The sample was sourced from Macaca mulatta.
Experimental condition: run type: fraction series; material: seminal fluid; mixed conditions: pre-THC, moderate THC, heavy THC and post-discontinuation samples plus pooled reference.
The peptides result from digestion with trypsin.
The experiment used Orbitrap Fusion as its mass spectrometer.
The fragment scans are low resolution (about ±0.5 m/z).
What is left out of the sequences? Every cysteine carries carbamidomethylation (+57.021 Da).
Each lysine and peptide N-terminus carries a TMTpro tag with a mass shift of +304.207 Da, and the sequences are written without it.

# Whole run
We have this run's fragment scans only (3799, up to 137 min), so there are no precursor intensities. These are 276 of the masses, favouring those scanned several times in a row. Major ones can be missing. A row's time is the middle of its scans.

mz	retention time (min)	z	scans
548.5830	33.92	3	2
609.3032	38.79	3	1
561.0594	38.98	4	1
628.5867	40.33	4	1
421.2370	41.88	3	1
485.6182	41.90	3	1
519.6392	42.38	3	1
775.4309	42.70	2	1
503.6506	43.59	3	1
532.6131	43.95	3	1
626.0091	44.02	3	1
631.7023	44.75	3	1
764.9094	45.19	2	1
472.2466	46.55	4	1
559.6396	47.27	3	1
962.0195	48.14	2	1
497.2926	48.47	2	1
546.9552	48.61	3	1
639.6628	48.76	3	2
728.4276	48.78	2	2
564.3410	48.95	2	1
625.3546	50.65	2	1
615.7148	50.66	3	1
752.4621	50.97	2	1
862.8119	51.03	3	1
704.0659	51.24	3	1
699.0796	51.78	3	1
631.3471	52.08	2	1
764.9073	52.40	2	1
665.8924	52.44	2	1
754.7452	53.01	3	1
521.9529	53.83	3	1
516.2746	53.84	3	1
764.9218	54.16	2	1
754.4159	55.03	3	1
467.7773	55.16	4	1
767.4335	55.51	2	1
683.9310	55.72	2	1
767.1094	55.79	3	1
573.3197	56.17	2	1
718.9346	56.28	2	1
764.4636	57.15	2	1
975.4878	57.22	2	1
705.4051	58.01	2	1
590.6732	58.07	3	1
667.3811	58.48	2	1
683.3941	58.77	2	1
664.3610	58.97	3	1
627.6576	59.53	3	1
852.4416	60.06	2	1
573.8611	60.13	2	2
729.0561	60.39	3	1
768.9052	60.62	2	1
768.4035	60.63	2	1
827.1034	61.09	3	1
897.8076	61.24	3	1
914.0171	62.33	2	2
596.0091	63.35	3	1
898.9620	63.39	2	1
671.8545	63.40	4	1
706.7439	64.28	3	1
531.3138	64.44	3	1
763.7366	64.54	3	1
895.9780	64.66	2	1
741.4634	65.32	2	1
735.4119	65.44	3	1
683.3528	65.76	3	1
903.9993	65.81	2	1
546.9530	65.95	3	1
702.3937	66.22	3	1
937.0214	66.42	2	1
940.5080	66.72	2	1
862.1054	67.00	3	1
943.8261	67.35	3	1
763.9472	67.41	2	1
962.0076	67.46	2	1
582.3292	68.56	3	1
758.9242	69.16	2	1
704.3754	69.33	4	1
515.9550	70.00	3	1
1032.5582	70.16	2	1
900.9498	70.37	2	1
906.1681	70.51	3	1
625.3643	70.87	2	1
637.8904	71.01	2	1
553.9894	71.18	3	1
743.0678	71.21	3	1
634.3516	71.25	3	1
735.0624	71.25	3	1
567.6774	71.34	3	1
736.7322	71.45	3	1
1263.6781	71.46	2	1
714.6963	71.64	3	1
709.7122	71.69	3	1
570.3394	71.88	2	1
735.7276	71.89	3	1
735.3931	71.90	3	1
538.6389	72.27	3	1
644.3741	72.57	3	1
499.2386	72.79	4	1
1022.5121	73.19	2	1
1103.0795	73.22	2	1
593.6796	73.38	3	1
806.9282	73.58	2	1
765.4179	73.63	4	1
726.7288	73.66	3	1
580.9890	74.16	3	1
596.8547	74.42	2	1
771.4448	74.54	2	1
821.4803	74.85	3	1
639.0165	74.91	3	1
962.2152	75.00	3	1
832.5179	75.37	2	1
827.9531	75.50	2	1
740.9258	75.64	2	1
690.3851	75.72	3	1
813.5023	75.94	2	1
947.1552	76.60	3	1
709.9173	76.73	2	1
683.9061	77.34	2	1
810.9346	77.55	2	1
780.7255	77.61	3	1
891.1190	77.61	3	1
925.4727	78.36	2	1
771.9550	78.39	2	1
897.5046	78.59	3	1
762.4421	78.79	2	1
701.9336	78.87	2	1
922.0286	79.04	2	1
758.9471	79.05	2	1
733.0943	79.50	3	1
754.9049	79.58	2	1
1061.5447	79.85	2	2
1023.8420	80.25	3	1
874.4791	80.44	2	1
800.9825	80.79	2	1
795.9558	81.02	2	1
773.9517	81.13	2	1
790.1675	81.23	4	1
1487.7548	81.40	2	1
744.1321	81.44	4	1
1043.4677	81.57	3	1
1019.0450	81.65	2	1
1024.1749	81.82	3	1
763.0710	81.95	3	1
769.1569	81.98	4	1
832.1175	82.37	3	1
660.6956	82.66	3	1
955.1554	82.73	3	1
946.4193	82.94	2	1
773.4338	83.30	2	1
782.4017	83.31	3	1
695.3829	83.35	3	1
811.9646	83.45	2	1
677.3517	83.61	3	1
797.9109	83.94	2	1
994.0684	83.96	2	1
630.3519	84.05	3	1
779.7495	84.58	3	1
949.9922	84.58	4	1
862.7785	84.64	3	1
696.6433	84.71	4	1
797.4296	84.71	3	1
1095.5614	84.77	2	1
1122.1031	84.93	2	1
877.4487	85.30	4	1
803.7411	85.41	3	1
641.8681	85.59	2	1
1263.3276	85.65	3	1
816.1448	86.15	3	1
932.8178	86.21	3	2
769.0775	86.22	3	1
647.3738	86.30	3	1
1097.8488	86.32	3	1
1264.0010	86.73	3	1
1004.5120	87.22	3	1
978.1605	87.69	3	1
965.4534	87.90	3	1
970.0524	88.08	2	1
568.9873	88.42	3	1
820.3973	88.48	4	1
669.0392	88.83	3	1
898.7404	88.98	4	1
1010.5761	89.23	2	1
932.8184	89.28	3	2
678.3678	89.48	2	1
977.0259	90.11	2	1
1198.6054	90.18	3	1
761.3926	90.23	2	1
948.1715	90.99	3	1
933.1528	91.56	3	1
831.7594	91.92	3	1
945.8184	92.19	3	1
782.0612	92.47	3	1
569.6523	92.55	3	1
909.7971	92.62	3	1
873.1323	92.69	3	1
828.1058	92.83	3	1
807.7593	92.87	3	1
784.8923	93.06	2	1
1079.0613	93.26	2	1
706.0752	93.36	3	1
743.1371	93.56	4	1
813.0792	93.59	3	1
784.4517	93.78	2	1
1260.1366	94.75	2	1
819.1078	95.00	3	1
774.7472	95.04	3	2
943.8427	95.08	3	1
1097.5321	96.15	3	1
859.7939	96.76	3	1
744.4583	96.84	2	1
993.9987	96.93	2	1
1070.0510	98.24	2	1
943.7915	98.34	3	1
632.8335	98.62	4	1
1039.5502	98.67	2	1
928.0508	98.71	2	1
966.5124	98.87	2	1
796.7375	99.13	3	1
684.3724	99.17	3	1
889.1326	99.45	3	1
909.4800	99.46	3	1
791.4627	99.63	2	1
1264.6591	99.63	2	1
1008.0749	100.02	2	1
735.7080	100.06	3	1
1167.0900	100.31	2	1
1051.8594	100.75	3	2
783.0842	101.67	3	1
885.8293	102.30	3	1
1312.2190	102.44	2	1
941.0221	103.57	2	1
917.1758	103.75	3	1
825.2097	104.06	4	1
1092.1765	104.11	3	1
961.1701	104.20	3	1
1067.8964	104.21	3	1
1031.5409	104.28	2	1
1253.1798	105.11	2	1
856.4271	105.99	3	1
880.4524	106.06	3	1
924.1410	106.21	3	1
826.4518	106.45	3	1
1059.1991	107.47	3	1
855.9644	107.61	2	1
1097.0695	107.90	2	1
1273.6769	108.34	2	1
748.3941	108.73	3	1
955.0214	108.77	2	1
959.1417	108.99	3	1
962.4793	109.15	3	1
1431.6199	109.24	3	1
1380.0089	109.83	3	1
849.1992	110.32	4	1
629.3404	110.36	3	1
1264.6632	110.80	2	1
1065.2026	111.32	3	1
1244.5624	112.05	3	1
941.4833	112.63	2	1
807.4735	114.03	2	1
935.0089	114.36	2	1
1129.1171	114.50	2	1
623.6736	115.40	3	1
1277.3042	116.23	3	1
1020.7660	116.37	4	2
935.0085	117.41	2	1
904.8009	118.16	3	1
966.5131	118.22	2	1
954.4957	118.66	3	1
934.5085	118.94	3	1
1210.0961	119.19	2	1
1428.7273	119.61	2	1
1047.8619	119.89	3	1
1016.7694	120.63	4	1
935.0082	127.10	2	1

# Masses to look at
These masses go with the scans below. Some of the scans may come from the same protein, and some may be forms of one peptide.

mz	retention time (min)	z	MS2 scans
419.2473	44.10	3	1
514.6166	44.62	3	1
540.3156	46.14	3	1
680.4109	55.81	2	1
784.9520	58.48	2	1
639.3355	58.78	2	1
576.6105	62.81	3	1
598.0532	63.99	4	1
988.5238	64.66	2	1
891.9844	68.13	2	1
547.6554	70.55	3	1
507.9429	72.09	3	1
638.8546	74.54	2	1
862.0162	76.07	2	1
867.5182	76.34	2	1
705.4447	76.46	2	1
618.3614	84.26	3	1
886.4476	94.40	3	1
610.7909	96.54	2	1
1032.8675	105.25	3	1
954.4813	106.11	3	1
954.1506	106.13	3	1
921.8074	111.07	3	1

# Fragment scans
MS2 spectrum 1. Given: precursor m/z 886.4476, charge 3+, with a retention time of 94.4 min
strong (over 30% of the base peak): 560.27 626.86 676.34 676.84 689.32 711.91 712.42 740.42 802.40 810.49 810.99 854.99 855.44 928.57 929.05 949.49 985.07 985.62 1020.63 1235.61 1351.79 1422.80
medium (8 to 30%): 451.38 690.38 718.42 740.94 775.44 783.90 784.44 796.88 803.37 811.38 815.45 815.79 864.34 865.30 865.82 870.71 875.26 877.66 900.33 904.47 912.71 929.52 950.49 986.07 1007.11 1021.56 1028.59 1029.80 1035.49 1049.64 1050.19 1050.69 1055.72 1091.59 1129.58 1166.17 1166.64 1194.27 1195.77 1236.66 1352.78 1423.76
Leading candidate: NAVESVQYGVAGSAAFLECQPR [0.99]
Source protein: Semaphorin 3F (SEMA3F, F7HC49)
Labelled peaks:
- 560.27: y(4)
- 689.32: y(5)
- 690.38: y(5) iso1
- 711.91: b(11)^2
- 718.42: b(4)
- 740.42: b(12)^2
- 783.90: b(13)^2
- 802.40: y(6)
- 803.37: y(6) iso1
- 810.49: b(14)-H2O^2
- 854.99: b(15)^2
- 877.66: y(16)^2
- 904.47: b(6)
- 928.57: b(16)^2
- 949.49: y(7)
- 950.49: y(7) iso1
- 985.07: b(17)^2
- 1020.63: y(8)
- 1021.56: y(8) iso1
- 1049.64: b(18)^2
- 1091.59: y(9)
- 1129.58: b(19)^2
- 1195.77: b(8)
- 1235.61: y(11)
- 1236.66: y(11) iso1
- 1351.79: b(10)
- 1352.78: b(10) iso1
- 1422.80: b(11)
- 1423.76: b(11) iso1

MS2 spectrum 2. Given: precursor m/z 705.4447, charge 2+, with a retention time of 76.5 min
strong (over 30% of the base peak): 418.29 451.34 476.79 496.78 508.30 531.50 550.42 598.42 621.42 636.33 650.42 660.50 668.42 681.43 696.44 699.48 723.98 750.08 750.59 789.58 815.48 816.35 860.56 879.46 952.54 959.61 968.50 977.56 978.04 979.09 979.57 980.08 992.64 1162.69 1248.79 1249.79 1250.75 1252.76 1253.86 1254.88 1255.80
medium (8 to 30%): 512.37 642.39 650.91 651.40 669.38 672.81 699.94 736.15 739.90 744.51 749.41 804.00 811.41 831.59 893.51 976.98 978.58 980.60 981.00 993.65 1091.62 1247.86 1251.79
Leading candidate: LLEEAVK [0.99]
Source protein: Lipolysis-stimulated lipoprotein receptor (EGK_10470, G7NM44)
Labelled peaks:
- 418.29: b(1)
- 451.34: y(1)
- 531.50: b(2)
- 550.42: y(2)
- 621.42: y(3)
- 642.39: b(3)-H2O
- 660.50: b(3)
- 696.44: prec-H2O^2
- 750.59: y(4)
- 789.58: b(4)
- 860.56: b(5)
- 879.46: y(5)
- 959.61: b(6)
- 992.64: y(6)
- 993.65: y(6) iso1

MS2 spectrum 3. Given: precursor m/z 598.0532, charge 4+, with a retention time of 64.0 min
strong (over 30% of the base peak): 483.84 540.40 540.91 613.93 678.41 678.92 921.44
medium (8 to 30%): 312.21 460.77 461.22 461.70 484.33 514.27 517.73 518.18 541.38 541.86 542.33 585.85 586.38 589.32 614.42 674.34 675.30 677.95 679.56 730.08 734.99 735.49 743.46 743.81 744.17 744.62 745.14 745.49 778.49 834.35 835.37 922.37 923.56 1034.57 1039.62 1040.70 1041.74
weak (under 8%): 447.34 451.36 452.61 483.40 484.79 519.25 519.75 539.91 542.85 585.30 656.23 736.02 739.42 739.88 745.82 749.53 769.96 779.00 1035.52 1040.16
Leading candidate: DNKIFEISCCSDHR [0.99]
Source protein: Sialate O-acetylesterase (EGK_07044, G7NCV8)
Labelled peaks:
- 312.21: y(2)
- 461.22: y(7)^2
- 483.84: b(3)^2
- 514.27: y(4)
- 517.73: y(8)^2
- 540.40: b(4)^2
- 613.93: b(5)^2
- 674.34: y(5)
- 675.30: y(5) iso1
- 678.41: b(6)^2
- 734.99: b(7)^2
- 778.49: b(8)^2
- 834.35: y(6)
- 835.37: y(6) iso1
- 921.44: y(7)
- 922.37: y(7) iso1
- 1034.57: y(8)
- 1035.52: y(8) iso1
- 1039.62: b(12)^2

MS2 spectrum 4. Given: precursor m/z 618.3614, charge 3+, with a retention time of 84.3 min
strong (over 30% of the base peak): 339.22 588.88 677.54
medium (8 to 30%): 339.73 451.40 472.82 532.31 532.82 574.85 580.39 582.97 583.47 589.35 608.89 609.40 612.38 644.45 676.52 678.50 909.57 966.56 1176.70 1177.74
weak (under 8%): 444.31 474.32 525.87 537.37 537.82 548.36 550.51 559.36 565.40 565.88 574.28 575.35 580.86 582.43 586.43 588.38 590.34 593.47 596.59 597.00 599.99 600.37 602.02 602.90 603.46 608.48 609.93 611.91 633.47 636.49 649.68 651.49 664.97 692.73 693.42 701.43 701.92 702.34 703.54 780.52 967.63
Leading candidate: NLTFEGPLPEK [0.99]
Source protein: Sialate O-acetylesterase (EGK_07044, G7NCV8)
Labelled peaks:
- 339.22: y(3)^2
- 444.31: y(5)^2
- 451.40: y(1)
- 472.82: y(6)^2
- 532.31: b(2) or b(7)^2
- 537.37: y(7)^2
- 580.39: y(2)
- 588.88: b(8)^2
- 612.38: prec-H2O^3
- 633.47: b(3)
- 677.54: y(3)
- 678.50: y(3) iso1
- 701.92: b(10)^2
- 780.52: b(4)
- 909.57: b(5)
- 966.56: b(6)
- 967.63: b(6) iso1
- 1176.70: b(8)
- 1177.74: b(8) iso1

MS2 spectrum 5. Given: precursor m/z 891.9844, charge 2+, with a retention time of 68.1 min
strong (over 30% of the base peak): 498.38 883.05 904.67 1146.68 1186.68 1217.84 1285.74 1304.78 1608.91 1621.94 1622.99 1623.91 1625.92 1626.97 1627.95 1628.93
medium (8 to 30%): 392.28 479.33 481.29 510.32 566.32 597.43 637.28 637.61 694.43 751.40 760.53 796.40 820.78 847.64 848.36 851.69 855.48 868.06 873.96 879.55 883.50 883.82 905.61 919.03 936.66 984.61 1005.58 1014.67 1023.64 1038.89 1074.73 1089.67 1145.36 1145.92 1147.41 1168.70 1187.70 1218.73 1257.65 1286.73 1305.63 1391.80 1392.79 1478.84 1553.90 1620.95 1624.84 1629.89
Leading candidate: SSSAGGQGSYVPLLR [0.99]
Source protein: Lipolysis-stimulated lipoprotein receptor (EGK_10470, G7NM44)
Labelled peaks:
- 392.28: b(1)
- 479.33: b(2)
- 498.38: y(4)
- 566.32: b(3)
- 597.43: y(5)
- 694.43: b(5)
- 751.40: b(6)
- 760.53: y(6)
- 847.64: y(7)
- 879.55: b(7)
- 883.05: prec-H2O^2
- 904.67: y(8)
- 905.61: y(8) iso1
- 936.66: b(8)
- 1005.58: b(9)-H2O
- 1014.67: y(9)-H2O
- 1023.64: b(9)
- 1089.67: y(10)
- 1146.68: y(11)
- 1168.70: b(10)-H2O
- 1186.68: b(10)
- 1187.70: b(10) iso1
- 1217.84: y(12)
- 1218.73: y(12) iso1
- 1285.74: b(11)
- 1304.78: y(13)
- 1305.63: y(13) iso1
- 1391.80: y(14)
- 1392.79: y(14) iso1
- 1478.84: b(13)-NH3
- 1608.91: b(14)

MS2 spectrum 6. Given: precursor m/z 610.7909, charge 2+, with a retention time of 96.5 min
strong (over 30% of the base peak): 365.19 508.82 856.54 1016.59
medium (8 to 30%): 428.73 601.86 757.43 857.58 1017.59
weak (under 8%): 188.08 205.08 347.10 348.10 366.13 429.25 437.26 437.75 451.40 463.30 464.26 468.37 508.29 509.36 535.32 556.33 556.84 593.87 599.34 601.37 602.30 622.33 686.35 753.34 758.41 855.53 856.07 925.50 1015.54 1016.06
Leading candidate: YMSAVCW [0.99]
Source protein: Sialate O-acetylesterase (EGK_07044, G7NCV8)
Labelled peaks:
- 205.08: y(1)
- 347.10: y(2)-H2O
- 365.19: y(2)
- 366.13: y(2) iso1
- 464.26: y(3)
- 468.37: b(1)
- 599.34: b(2)
- 601.86: prec-H2O^2
- 622.33: y(5)
- 686.35: b(3)
- 753.34: y(6)
- 757.43: b(4)
- 758.41: b(4) iso1
- 856.54: b(5)
- 857.58: b(5) iso1
- 1016.59: b(6)
- 1017.59: b(6) iso1

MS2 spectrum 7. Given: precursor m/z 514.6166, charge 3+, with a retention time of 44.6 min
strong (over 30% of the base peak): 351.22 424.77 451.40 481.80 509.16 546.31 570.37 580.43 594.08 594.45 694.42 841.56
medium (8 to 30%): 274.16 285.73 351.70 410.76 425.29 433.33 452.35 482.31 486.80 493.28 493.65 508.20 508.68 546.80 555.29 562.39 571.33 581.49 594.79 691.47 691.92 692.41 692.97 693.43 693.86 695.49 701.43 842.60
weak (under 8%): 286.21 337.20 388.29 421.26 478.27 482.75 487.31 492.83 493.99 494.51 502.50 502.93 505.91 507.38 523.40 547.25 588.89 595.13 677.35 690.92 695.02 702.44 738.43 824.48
Leading candidate: QHMFNEK [0.99]
Source protein: Adhesion G-protein coupled receptor G2 (EGK_20311, A0A8J8Y8Z3)
Labelled peaks:
- 285.73: b(2)^2
- 351.22: b(3)^2
- 421.26: y(4)^2
- 424.77: b(4)^2
- 433.33: b(1)
- 451.40: y(1)
- 452.35: y(1) iso1
- 481.80: b(5)^2
- 486.80: y(5)^2
- 508.68: prec-H2O^3
- 546.31: b(6)^2
- 555.29: y(6)^2
- 562.39: y(2)-H2O
- 570.37: b(2)
- 571.33: b(2) iso1
- 580.43: y(2)
- 581.49: y(2) iso1
- 694.42: y(3)
- 701.43: b(3)
- 702.44: b(3) iso1
- 824.48: y(4)-NH3
- 841.56: y(4)
- 842.60: y(4) iso1

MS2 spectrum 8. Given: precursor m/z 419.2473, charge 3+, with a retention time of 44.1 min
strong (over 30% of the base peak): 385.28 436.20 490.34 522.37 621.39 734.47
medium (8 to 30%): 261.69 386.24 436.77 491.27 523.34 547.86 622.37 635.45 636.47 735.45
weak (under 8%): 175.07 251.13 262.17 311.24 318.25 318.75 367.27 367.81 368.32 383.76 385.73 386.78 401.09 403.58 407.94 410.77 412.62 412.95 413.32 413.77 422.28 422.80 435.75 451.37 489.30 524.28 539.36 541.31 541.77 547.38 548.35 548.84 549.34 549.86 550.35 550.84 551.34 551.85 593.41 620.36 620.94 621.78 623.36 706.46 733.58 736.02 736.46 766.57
Leading candidate: NAMIHPLR [0.99]
Source protein: Sialate O-acetylesterase (EGK_07044, G7NCV8)
Labelled peaks:
- 261.69: y(4)^2
- 318.25: y(5)^2
- 383.76: y(6)^2
- 385.28: y(3)
- 436.20: b(5)^2
- 490.34: b(2)
- 491.27: b(2) iso1
- 522.37: y(4)
- 523.34: y(4) iso1
- 541.31: b(7)^2
- 621.39: b(3)
- 635.45: y(5)
- 636.47: y(5) iso1
- 734.47: b(4)
- 735.45: b(4) iso1

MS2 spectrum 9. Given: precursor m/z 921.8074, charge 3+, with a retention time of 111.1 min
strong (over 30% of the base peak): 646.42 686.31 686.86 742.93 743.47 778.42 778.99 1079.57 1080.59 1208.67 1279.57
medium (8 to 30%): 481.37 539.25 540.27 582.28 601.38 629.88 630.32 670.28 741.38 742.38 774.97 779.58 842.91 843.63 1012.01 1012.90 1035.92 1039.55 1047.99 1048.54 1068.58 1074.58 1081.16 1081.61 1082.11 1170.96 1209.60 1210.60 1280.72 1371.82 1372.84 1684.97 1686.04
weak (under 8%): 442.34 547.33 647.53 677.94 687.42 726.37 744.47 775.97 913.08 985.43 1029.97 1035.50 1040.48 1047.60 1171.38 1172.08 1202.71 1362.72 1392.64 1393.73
Leading candidate: LEVPTDGNAGLLAEPQIAMFCGR [0.90]
Source protein: Amyloid-beta A4 protein (EGK_13348, A0A8J8XRV9)
Labelled peaks:
- 539.25: y(4)
- 547.33: b(2)
- 601.38: b(9)^2
- 629.88: b(10)^2
- 646.42: b(3)
- 647.53: b(3) iso1
- 670.28: y(5)
- 686.31: b(11)^2
- 741.38: y(6)
- 742.93: b(12)^2
- 743.47: b(4)
- 778.42: b(13)^2
- 842.91: b(14)^2
- 1012.01: b(17)^2
- 1047.99: b(18)^2
- 1079.57: y(9)
- 1080.59: y(9) iso1
- 1208.67: y(10)
- 1209.60: y(10) iso1
- 1279.57: y(11)
- 1280.72: y(11) iso1
- 1371.82: b(11)
- 1372.84: b(11) iso1
- 1392.64: y(12)
- 1393.73: y(12) iso1
- 1684.97: b(14)
- 1686.04: b(14) iso1

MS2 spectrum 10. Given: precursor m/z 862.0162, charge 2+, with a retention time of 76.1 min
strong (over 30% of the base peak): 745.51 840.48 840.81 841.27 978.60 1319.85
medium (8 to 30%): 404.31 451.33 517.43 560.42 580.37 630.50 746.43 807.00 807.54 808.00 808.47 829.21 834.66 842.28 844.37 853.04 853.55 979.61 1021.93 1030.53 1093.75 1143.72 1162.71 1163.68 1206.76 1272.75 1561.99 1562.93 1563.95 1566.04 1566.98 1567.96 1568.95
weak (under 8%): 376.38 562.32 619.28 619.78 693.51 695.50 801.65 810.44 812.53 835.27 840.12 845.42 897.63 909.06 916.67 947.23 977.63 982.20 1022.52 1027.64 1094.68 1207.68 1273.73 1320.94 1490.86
Leading candidate: VILDGNNLEK [0.99]
Source protein: Prostaglandin reductase 2 (PTGR2, G7MYM3)
Labelled peaks:
- 376.38: a(1)
- 404.31: b(1)
- 451.33: y(1)
- 517.43: b(2)
- 562.32: y(2)-H2O
- 580.37: y(2)
- 630.50: b(3)
- 693.51: y(3)
- 745.51: b(4)
- 746.43: b(4) iso1
- 807.54: y(4)
- 853.04: prec-H2O^2
- 916.67: b(6)
- 978.60: y(6)
- 979.61: y(6) iso1
- 1030.53: b(7)
- 1093.75: y(7)
- 1094.68: y(7) iso1
- 1143.72: b(8)
- 1206.76: y(8)
- 1207.68: y(8) iso1
- 1272.75: b(9)
- 1273.73: b(9) iso1
- 1319.85: y(9)
- 1320.94: y(9) iso1

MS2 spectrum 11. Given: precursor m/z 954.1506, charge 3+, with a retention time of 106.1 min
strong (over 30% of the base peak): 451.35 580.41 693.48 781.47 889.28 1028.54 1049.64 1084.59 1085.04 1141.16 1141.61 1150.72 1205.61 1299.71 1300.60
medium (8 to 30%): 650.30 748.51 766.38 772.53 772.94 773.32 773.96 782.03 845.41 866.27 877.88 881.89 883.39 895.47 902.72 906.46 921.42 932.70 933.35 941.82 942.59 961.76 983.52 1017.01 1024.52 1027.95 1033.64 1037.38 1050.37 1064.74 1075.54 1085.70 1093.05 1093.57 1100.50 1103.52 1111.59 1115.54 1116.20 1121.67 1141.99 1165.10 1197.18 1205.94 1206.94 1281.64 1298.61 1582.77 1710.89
Leading candidate: EWQFEM(ox)QPWQTQDLLEK [0.99]
Source protein: Membrane spanning 4-domains A14 (MS4A14, F6Q9P2)
Labelled peaks:
- 451.35: y(1)
- 580.41: y(2)
- 693.48: y(3)
- 748.51: b(3)
- 772.53: y(10)-H2O^2
- 781.47: y(10)^2
- 845.41: y(11)^2
- 895.47: b(4)
- 906.46: b(11)^2
- 983.52: y(13)^2
- 1024.52: b(5)
- 1027.95: b(13)^2
- 1049.64: y(6)
- 1075.54: b(14)-H2O^2
- 1084.59: b(14)^2
- 1141.16: b(15)^2
- 1150.72: y(7)
- 1205.61: b(16)^2
- 1281.64: b(7)-H2O
- 1299.71: b(7)
- 1300.60: b(7) iso1
- 1582.77: b(9)
- 1710.89: b(10)

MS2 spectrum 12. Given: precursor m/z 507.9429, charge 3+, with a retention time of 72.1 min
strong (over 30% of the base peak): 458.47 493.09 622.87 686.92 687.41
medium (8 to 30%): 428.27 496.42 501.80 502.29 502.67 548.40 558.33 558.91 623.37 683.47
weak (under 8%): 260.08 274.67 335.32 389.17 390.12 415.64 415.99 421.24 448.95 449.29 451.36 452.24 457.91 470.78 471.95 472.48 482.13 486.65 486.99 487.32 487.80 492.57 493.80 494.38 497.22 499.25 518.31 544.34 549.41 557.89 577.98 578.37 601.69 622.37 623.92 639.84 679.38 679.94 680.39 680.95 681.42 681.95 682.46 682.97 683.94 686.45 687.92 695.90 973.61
Leading candidate: RGSLHFIEQM [0.70]
Source protein: Adhesion G-protein coupled receptor G2 (EGK_20311, A0A8J8Y8Z3), if the peptide is right
Labelled peaks:
- 389.17: y(3)-H2O
- 428.27: b(5)^2
- 458.47: b(9)^3
- 501.80: b(6)^2
- 518.31: b(2)
- 558.33: b(7)^2
- 622.87: b(8)^2
- 686.92: b(9)^2

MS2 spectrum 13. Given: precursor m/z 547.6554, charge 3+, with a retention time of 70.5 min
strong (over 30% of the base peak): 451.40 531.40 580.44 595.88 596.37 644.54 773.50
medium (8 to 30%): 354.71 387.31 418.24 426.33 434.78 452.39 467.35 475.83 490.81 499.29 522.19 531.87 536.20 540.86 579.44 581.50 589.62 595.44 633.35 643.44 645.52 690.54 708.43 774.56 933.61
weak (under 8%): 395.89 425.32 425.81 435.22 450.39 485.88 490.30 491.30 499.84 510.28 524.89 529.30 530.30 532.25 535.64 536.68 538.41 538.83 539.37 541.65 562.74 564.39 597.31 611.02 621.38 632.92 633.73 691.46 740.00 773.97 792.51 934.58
Leading candidate: ILIECQEK [0.99]
Source protein: Sulfate transporter (SLC26A2, A0A5F7ZUI7)
Labelled peaks:
- 387.31: b(4)^2
- 418.24: b(1)
- 434.78: y(4)^2
- 451.40: y(1)
- 452.39: y(1) iso1
- 467.35: b(5)^2
- 499.29: y(5)^2
- 531.40: b(2) or b(6)^2
- 580.44: y(2)
- 581.50: y(2) iso1
- 595.88: b(7)^2
- 644.54: b(3)
- 645.52: b(3) iso1
- 708.43: y(3)
- 773.50: b(4)
- 933.61: b(5)
- 934.58: b(5) iso1

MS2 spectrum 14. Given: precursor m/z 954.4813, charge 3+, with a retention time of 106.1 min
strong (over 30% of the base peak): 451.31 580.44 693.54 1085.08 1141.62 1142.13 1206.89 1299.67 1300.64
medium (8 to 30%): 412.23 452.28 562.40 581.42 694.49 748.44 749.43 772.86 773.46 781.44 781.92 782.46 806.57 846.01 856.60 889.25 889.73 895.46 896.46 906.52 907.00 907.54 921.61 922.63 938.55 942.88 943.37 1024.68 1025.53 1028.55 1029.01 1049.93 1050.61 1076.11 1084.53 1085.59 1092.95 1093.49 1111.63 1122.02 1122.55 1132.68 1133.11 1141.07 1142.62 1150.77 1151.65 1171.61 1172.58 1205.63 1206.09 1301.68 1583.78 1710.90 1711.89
Relative to scan 11, this peptide measures about 0.99 Da heavier. Shared peaks include that scan's b(5), b(14)^2, b(15)^2, y(1), y(2), y(3), y(7) and y(10)^2.
Leading candidate: EWQFEM(ox)Q(deam)PWQTQDLLEK [0.60] or EWQ(deam)FEM(ox)QPWQTQDLLEK [0.15] or EWQFEM(ox)QPWQ(deam)TQDLLEK [0.15] or EWQFEM(ox)QPWQTQ(deam)DLLEK [0.05]
Source protein: Membrane spanning 4-domains A14 (MS4A14, F6Q9P2)
Labelled peaks (first sequence):
- 451.31: y(1)
- 452.28: y(1) iso1
- 562.40: y(2)-H2O
- 580.44: y(2)
- 581.42: y(2) iso1
- 693.54: y(3)
- 694.49: y(3) iso1
- 748.44: b(3)
- 749.43: b(3) iso1
- 781.44: y(10)^2
- 806.57: y(4)
- 846.01: y(11)^2
- 856.60: b(10)^2
- 895.46: b(4)
- 907.00: b(11)^2
- 921.61: y(5)
- 922.63: y(5) iso1
- 1024.68: b(5)
- 1028.55: b(13)^2
- 1076.11: b(14)-H2O^2
- 1085.08: b(14)^2
- 1122.02: y(15)^2
- 1132.68: y(7)-H2O or b(15)-H2O^2
- 1141.62: b(15)^2
- 1150.77: y(7)
- 1171.61: b(6)
- 1172.58: b(6) iso1
- 1583.78: b(9)
- 1711.89: b(10)

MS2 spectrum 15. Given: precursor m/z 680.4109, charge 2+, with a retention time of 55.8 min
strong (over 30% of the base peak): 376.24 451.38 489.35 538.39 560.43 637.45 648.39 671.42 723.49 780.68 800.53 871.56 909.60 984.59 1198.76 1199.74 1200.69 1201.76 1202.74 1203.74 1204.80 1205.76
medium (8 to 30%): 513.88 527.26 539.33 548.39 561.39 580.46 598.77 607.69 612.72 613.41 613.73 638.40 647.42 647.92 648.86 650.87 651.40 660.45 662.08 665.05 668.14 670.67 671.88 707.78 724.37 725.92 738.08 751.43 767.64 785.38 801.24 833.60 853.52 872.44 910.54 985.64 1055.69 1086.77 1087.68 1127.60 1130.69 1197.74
Leading candidate: ALAYGEK [0.99]
Source protein: Sialate O-acetylesterase (EGK_07044, G7NCV8)
Labelled peaks:
- 376.24: b(1)
- 451.38: y(1)
- 489.35: b(2)
- 560.43: b(3)
- 561.39: b(3) iso1
- 580.46: y(2)
- 637.45: y(3)
- 638.40: y(3) iso1
- 671.42: prec-H2O^2
- 723.49: b(4)
- 724.37: b(4) iso1
- 800.53: y(4)
- 853.52: y(5)-H2O
- 871.56: y(5)
- 872.44: y(5) iso1
- 909.60: b(6)
- 910.54: b(6) iso1
- 984.59: y(6)
- 985.64: y(6) iso1

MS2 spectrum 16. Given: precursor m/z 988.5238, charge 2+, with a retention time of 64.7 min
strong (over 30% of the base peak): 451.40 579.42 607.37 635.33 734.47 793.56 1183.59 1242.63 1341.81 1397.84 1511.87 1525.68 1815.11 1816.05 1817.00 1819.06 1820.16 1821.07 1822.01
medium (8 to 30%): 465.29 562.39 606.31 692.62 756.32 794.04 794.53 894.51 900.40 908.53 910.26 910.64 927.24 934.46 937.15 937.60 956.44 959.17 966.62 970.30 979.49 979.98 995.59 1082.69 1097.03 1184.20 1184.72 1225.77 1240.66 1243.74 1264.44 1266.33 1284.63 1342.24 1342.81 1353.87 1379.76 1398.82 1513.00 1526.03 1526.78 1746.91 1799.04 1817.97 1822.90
Leading candidate: not identified

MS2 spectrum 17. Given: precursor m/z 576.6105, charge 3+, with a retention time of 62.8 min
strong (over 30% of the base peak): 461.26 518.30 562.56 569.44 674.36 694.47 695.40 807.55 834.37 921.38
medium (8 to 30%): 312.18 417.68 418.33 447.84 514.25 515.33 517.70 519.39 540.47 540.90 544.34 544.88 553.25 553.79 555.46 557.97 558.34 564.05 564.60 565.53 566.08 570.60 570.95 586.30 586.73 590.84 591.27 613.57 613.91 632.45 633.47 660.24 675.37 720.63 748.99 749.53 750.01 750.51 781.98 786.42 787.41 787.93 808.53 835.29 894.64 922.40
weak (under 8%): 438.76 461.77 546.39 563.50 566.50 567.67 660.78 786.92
Relative to scan 3, this peptide measures about 661.37 Da lighter. Shared peaks include that scan's y(2), y(4), y(5), y(6), y(7), y(7)^2 and y(8)^2. Shifted by that mass, divided by the ion's charge: scan 3's b(8)^2 to 447.84 (b(5)^2 here).
Leading candidate: IFEISCCSDHR [0.99]
Source protein: Sialate O-acetylesterase (EGK_07044, G7NCV8)
Labelled peaks:
- 312.18: y(2)
- 417.68: y(6)^2
- 418.33: b(1)
- 438.76: b(5)-H2O^2
- 447.84: b(5)^2
- 461.26: y(7)^2
- 514.25: y(4)
- 517.70: y(8)^2
- 570.95: prec-H2O^3
- 674.36: y(5)
- 675.37: y(5) iso1
- 694.47: b(3)
- 695.40: b(3) iso1
- 807.55: b(4)
- 808.53: b(4) iso1
- 834.37: y(6)
- 835.29: y(6) iso1
- 894.64: b(5)
- 921.38: y(7)
- 922.40: y(7) iso1

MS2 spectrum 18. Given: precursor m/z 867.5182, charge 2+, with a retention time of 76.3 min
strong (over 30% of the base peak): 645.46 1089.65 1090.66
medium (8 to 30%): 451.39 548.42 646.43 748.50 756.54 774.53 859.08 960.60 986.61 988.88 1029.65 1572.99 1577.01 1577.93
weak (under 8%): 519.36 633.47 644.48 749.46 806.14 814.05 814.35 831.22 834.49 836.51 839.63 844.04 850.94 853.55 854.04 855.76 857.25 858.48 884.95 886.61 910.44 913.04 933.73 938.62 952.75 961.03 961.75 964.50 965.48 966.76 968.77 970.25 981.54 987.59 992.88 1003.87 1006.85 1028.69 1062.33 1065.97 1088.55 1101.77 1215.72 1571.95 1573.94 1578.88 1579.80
Leading candidate: not identified

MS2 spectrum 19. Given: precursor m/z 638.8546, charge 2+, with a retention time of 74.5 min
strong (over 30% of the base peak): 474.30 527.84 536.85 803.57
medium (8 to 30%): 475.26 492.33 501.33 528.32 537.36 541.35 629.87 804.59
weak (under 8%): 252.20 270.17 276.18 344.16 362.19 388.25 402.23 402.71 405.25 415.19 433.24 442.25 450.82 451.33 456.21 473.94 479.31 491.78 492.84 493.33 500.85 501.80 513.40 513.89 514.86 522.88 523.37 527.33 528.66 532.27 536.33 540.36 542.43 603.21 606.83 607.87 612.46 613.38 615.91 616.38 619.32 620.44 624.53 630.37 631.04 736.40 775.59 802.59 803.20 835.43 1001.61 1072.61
Leading candidate: HVVYPTAW [0.99]
Source protein: Biotinidase (BTD, A0A1D5Q9Y5)
Labelled peaks:
- 442.25: b(1)
- 456.21: y(4)-H2O
- 474.30: y(4)
- 475.26: y(4) iso1
- 492.33: b(6)-H2O^2
- 501.33: b(6)^2
- 523.37: b(2)-H2O
- 527.84: b(7)-H2O^2
- 536.85: b(7)^2
- 541.35: b(2)
- 542.43: b(2) iso1
- 612.46: a(3)
- 619.32: y(5)-H2O
- 620.44: y(5)-H2O iso1
- 629.87: prec-H2O^2
- 736.40: y(6)
- 803.57: b(4)
- 804.59: b(4) iso1
- 1001.61: b(6)

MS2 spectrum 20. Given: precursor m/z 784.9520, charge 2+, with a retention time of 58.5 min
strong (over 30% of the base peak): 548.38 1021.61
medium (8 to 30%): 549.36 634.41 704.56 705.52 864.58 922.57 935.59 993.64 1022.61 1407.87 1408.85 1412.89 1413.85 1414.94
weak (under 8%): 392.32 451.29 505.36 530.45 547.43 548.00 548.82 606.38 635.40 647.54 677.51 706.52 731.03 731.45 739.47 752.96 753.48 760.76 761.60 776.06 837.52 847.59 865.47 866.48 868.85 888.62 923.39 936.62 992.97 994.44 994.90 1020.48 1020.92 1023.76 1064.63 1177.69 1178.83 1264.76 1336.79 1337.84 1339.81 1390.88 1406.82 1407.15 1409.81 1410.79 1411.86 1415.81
Leading candidate: SLEACGVPK [0.99]
Source protein: Sialate O-acetylesterase (EGK_07044, G7NCV8)
Labelled peaks:
- 392.32: b(1)
- 451.29: y(1)
- 505.36: b(2)
- 548.38: y(2)
- 634.41: b(3)
- 635.40: b(3) iso1
- 647.54: y(3)
- 704.56: y(4)
- 705.52: b(4)
- 706.52: b(4) iso1
- 776.06: prec-H2O^2
- 864.58: y(5)
- 865.47: b(5)
- 866.48: b(5) iso1
- 922.57: b(6)
- 923.39: b(6) iso1
- 935.59: y(6)
- 936.62: y(6) iso1
- 993.64: a(7)
- 1021.61: b(7)
- 1022.61: b(7) iso1
- 1064.63: y(7)
- 1177.69: y(8)
- 1178.83: y(8) iso1

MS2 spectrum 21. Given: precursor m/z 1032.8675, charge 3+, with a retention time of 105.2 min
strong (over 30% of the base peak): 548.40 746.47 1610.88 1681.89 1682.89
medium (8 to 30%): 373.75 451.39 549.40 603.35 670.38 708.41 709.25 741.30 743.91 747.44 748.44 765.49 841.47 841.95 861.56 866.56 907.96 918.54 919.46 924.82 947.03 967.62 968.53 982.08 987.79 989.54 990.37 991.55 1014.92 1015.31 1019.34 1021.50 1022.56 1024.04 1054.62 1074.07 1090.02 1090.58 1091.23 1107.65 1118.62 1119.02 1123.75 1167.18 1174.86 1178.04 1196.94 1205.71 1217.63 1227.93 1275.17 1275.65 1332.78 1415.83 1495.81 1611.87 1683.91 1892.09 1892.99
Leading candidate: FLSITTSYDYDAPISEAGDPTPK [0.99]
Source protein: Beta-galactosidase-1-like protein (GLB1L, G7N8Z4)
Labelled peaks:
- 373.75: y(4)^2
- 451.39: y(1)
- 548.40: y(2)
- 549.40: y(2) iso1
- 603.35: y(9)^2
- 708.41: y(11)^2
- 743.91: y(12)^2
- 746.47: y(4)
- 747.44: y(4) iso1
- 765.49: b(4)
- 841.47: b(12)^2
- 861.56: y(5)
- 866.56: b(5)
- 918.54: y(6)
- 919.46: y(6) iso1
- 967.62: b(6)
- 968.53: b(6) iso1
- 989.54: y(7)
- 1054.62: b(7) or b(16)^2
- 1090.02: b(17)^2
- 1118.62: y(8)
- 1205.71: y(9)
- 1217.63: b(8)
- 1275.17: b(21)^2
- 1332.78: b(9)
- 1415.83: y(11)
- 1495.81: b(10)
- 1610.88: b(11)
- 1611.87: b(11) iso1
- 1681.89: b(12)
- 1682.89: b(12) iso1
- 1892.09: b(14)
- 1892.99: b(14) iso1

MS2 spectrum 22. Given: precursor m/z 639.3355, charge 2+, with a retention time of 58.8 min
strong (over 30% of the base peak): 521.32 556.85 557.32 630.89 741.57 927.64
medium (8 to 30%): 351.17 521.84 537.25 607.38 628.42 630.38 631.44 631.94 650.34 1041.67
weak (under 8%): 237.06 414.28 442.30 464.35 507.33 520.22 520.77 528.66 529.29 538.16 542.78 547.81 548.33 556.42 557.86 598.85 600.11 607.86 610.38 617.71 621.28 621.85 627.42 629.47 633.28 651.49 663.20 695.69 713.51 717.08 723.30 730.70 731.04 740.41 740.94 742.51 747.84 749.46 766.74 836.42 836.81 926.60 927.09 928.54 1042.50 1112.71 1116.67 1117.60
Leading candidate: HSVLWNAM(ox) [0.99]
Source protein: Sialate O-acetylesterase (EGK_07044, G7NCV8)
Labelled peaks:
- 237.06: y(2)
- 351.17: y(3)
- 414.28: a(1)
- 442.30: b(1)
- 520.22: y(4)-NH3
- 521.32: b(6)^2
- 529.29: b(2)
- 537.25: y(4)
- 538.16: y(4) iso1
- 556.85: b(7)^2
- 610.38: b(3)-H2O
- 628.42: b(3)
- 629.47: b(3) iso1
- 630.38: prec-H2O^2
- 650.34: y(5)
- 651.49: y(5) iso1
- 713.51: a(4)
- 741.57: b(4)
- 742.51: b(4) iso1
- 749.46: y(6)
- 836.42: y(7)
- 927.64: b(5)
- 928.54: b(5) iso1
- 1041.67: b(6)
- 1042.50: b(6) iso1
- 1112.71: b(7)

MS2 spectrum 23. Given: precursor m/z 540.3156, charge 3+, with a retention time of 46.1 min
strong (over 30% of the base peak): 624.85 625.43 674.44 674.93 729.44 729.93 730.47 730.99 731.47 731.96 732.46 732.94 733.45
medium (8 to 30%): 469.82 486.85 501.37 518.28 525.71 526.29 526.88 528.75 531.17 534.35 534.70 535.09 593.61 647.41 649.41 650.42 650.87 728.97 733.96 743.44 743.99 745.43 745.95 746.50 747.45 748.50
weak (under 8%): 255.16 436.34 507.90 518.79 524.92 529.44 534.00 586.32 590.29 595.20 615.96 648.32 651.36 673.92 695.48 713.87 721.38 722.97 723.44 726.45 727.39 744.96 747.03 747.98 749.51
Leading candidate: RGPQQTLYVPR [0.99]
Source protein: Beta-galactosidase-1-like protein (GLB1L, G7N8Z4)
Labelled peaks:
- 255.16: y(2)-NH3
- 436.34: b(5)^2
- 486.85: b(6)^2
- 501.37: b(2)-NH3
- 518.28: b(2)
- 534.35: y(4)
- 624.85: b(8)^2
- 647.41: y(5)
- 648.32: y(5) iso1
- 674.44: b(9)^2
- 722.97: b(10)^2
- 726.45: b(4)-NH3
- 743.44: b(4)
- 748.50: y(6)
- 749.51: y(6) iso1

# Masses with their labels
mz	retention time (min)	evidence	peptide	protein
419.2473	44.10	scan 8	NAMIHPLR	Sialate O-acetylesterase (G7NCV8)
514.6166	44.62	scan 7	QHMFNEK	Adhesion G-protein coupled receptor G2 (A0A8J8Y8Z3)
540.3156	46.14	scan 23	RGPQQTLYVPR	GLB1L
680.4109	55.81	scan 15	ALAYGEK	Sialate O-acetylesterase (G7NCV8)
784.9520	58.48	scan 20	SLEACGVPK	Sialate O-acetylesterase (G7NCV8)
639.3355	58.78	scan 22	HSVLWNAM(ox)	Sialate O-acetylesterase (G7NCV8)
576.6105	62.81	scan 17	IFEISCCSDHR	Sialate O-acetylesterase (G7NCV8)
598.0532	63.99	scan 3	DNKIFEISCCSDHR	Sialate O-acetylesterase (G7NCV8)
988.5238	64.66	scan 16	unlabelled	-
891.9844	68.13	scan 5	SSSAGGQGSYVPLLR	Lipolysis-stimulated lipoprotein receptor (G7NM44)
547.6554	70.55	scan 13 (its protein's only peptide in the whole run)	ILIECQEK	SLC26A2 (rests on one peptide)
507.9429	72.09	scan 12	RGSLHFIEQM (uncertain)	Adhesion G-protein coupled receptor G2 (A0A8J8Y8Z3), if the peptide is right
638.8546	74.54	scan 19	HVVYPTAW	BTD
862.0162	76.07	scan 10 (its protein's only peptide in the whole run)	VILDGNNLEK	PTGR2 (rests on one peptide)
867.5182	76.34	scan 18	unlabelled	-
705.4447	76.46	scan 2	LLEEAVK	Lipolysis-stimulated lipoprotein receptor (G7NM44)
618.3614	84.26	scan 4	NLTFEGPLPEK	Sialate O-acetylesterase (G7NCV8)
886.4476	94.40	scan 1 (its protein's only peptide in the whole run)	NAVESVQYGVAGSAAFLECQPR	SEMA3F (rests on one peptide)
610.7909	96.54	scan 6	YMSAVCW	Sialate O-acetylesterase (G7NCV8)
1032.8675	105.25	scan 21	FLSITTSYDYDAPISEAGDPTPK	GLB1L
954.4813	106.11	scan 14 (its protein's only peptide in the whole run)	EWQFEM(ox)Q(deam)PWQTQDLLEK (site uncertain)	MS4A14 (rests on one peptide)
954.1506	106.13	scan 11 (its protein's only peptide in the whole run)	EWQFEM(ox)QPWQTQDLLEK	MS4A14 (rests on one peptide)
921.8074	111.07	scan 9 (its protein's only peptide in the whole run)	LEVPTDGNAGLLAEPQIAMFCGR	Amyloid-beta A4 protein (A0A8J8XRV9) (rests on one peptide)

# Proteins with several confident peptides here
- Scans 2 and 5: 2 peptides of Lipolysis-stimulated lipoprotein receptor (EGK_10470, G7NM44). These scans cover residues 362-376 and 590-596 of its 647 residues.
- Scans 3, 4, 6, 8, 15, 17, 20 and 22: 8 peptides of Sialate O-acetylesterase (EGK_07044, G7NCV8). These scans cover residues 243-249, 283-291, 306-318, 446-463 and 487-500 of its 575 residues.
- Scans 21 and 23: 2 peptides of Beta-galactosidase-1-like protein (GLB1L, G7N8Z4). These scans cover residues 322-344 and 580-590 of its 654 residues.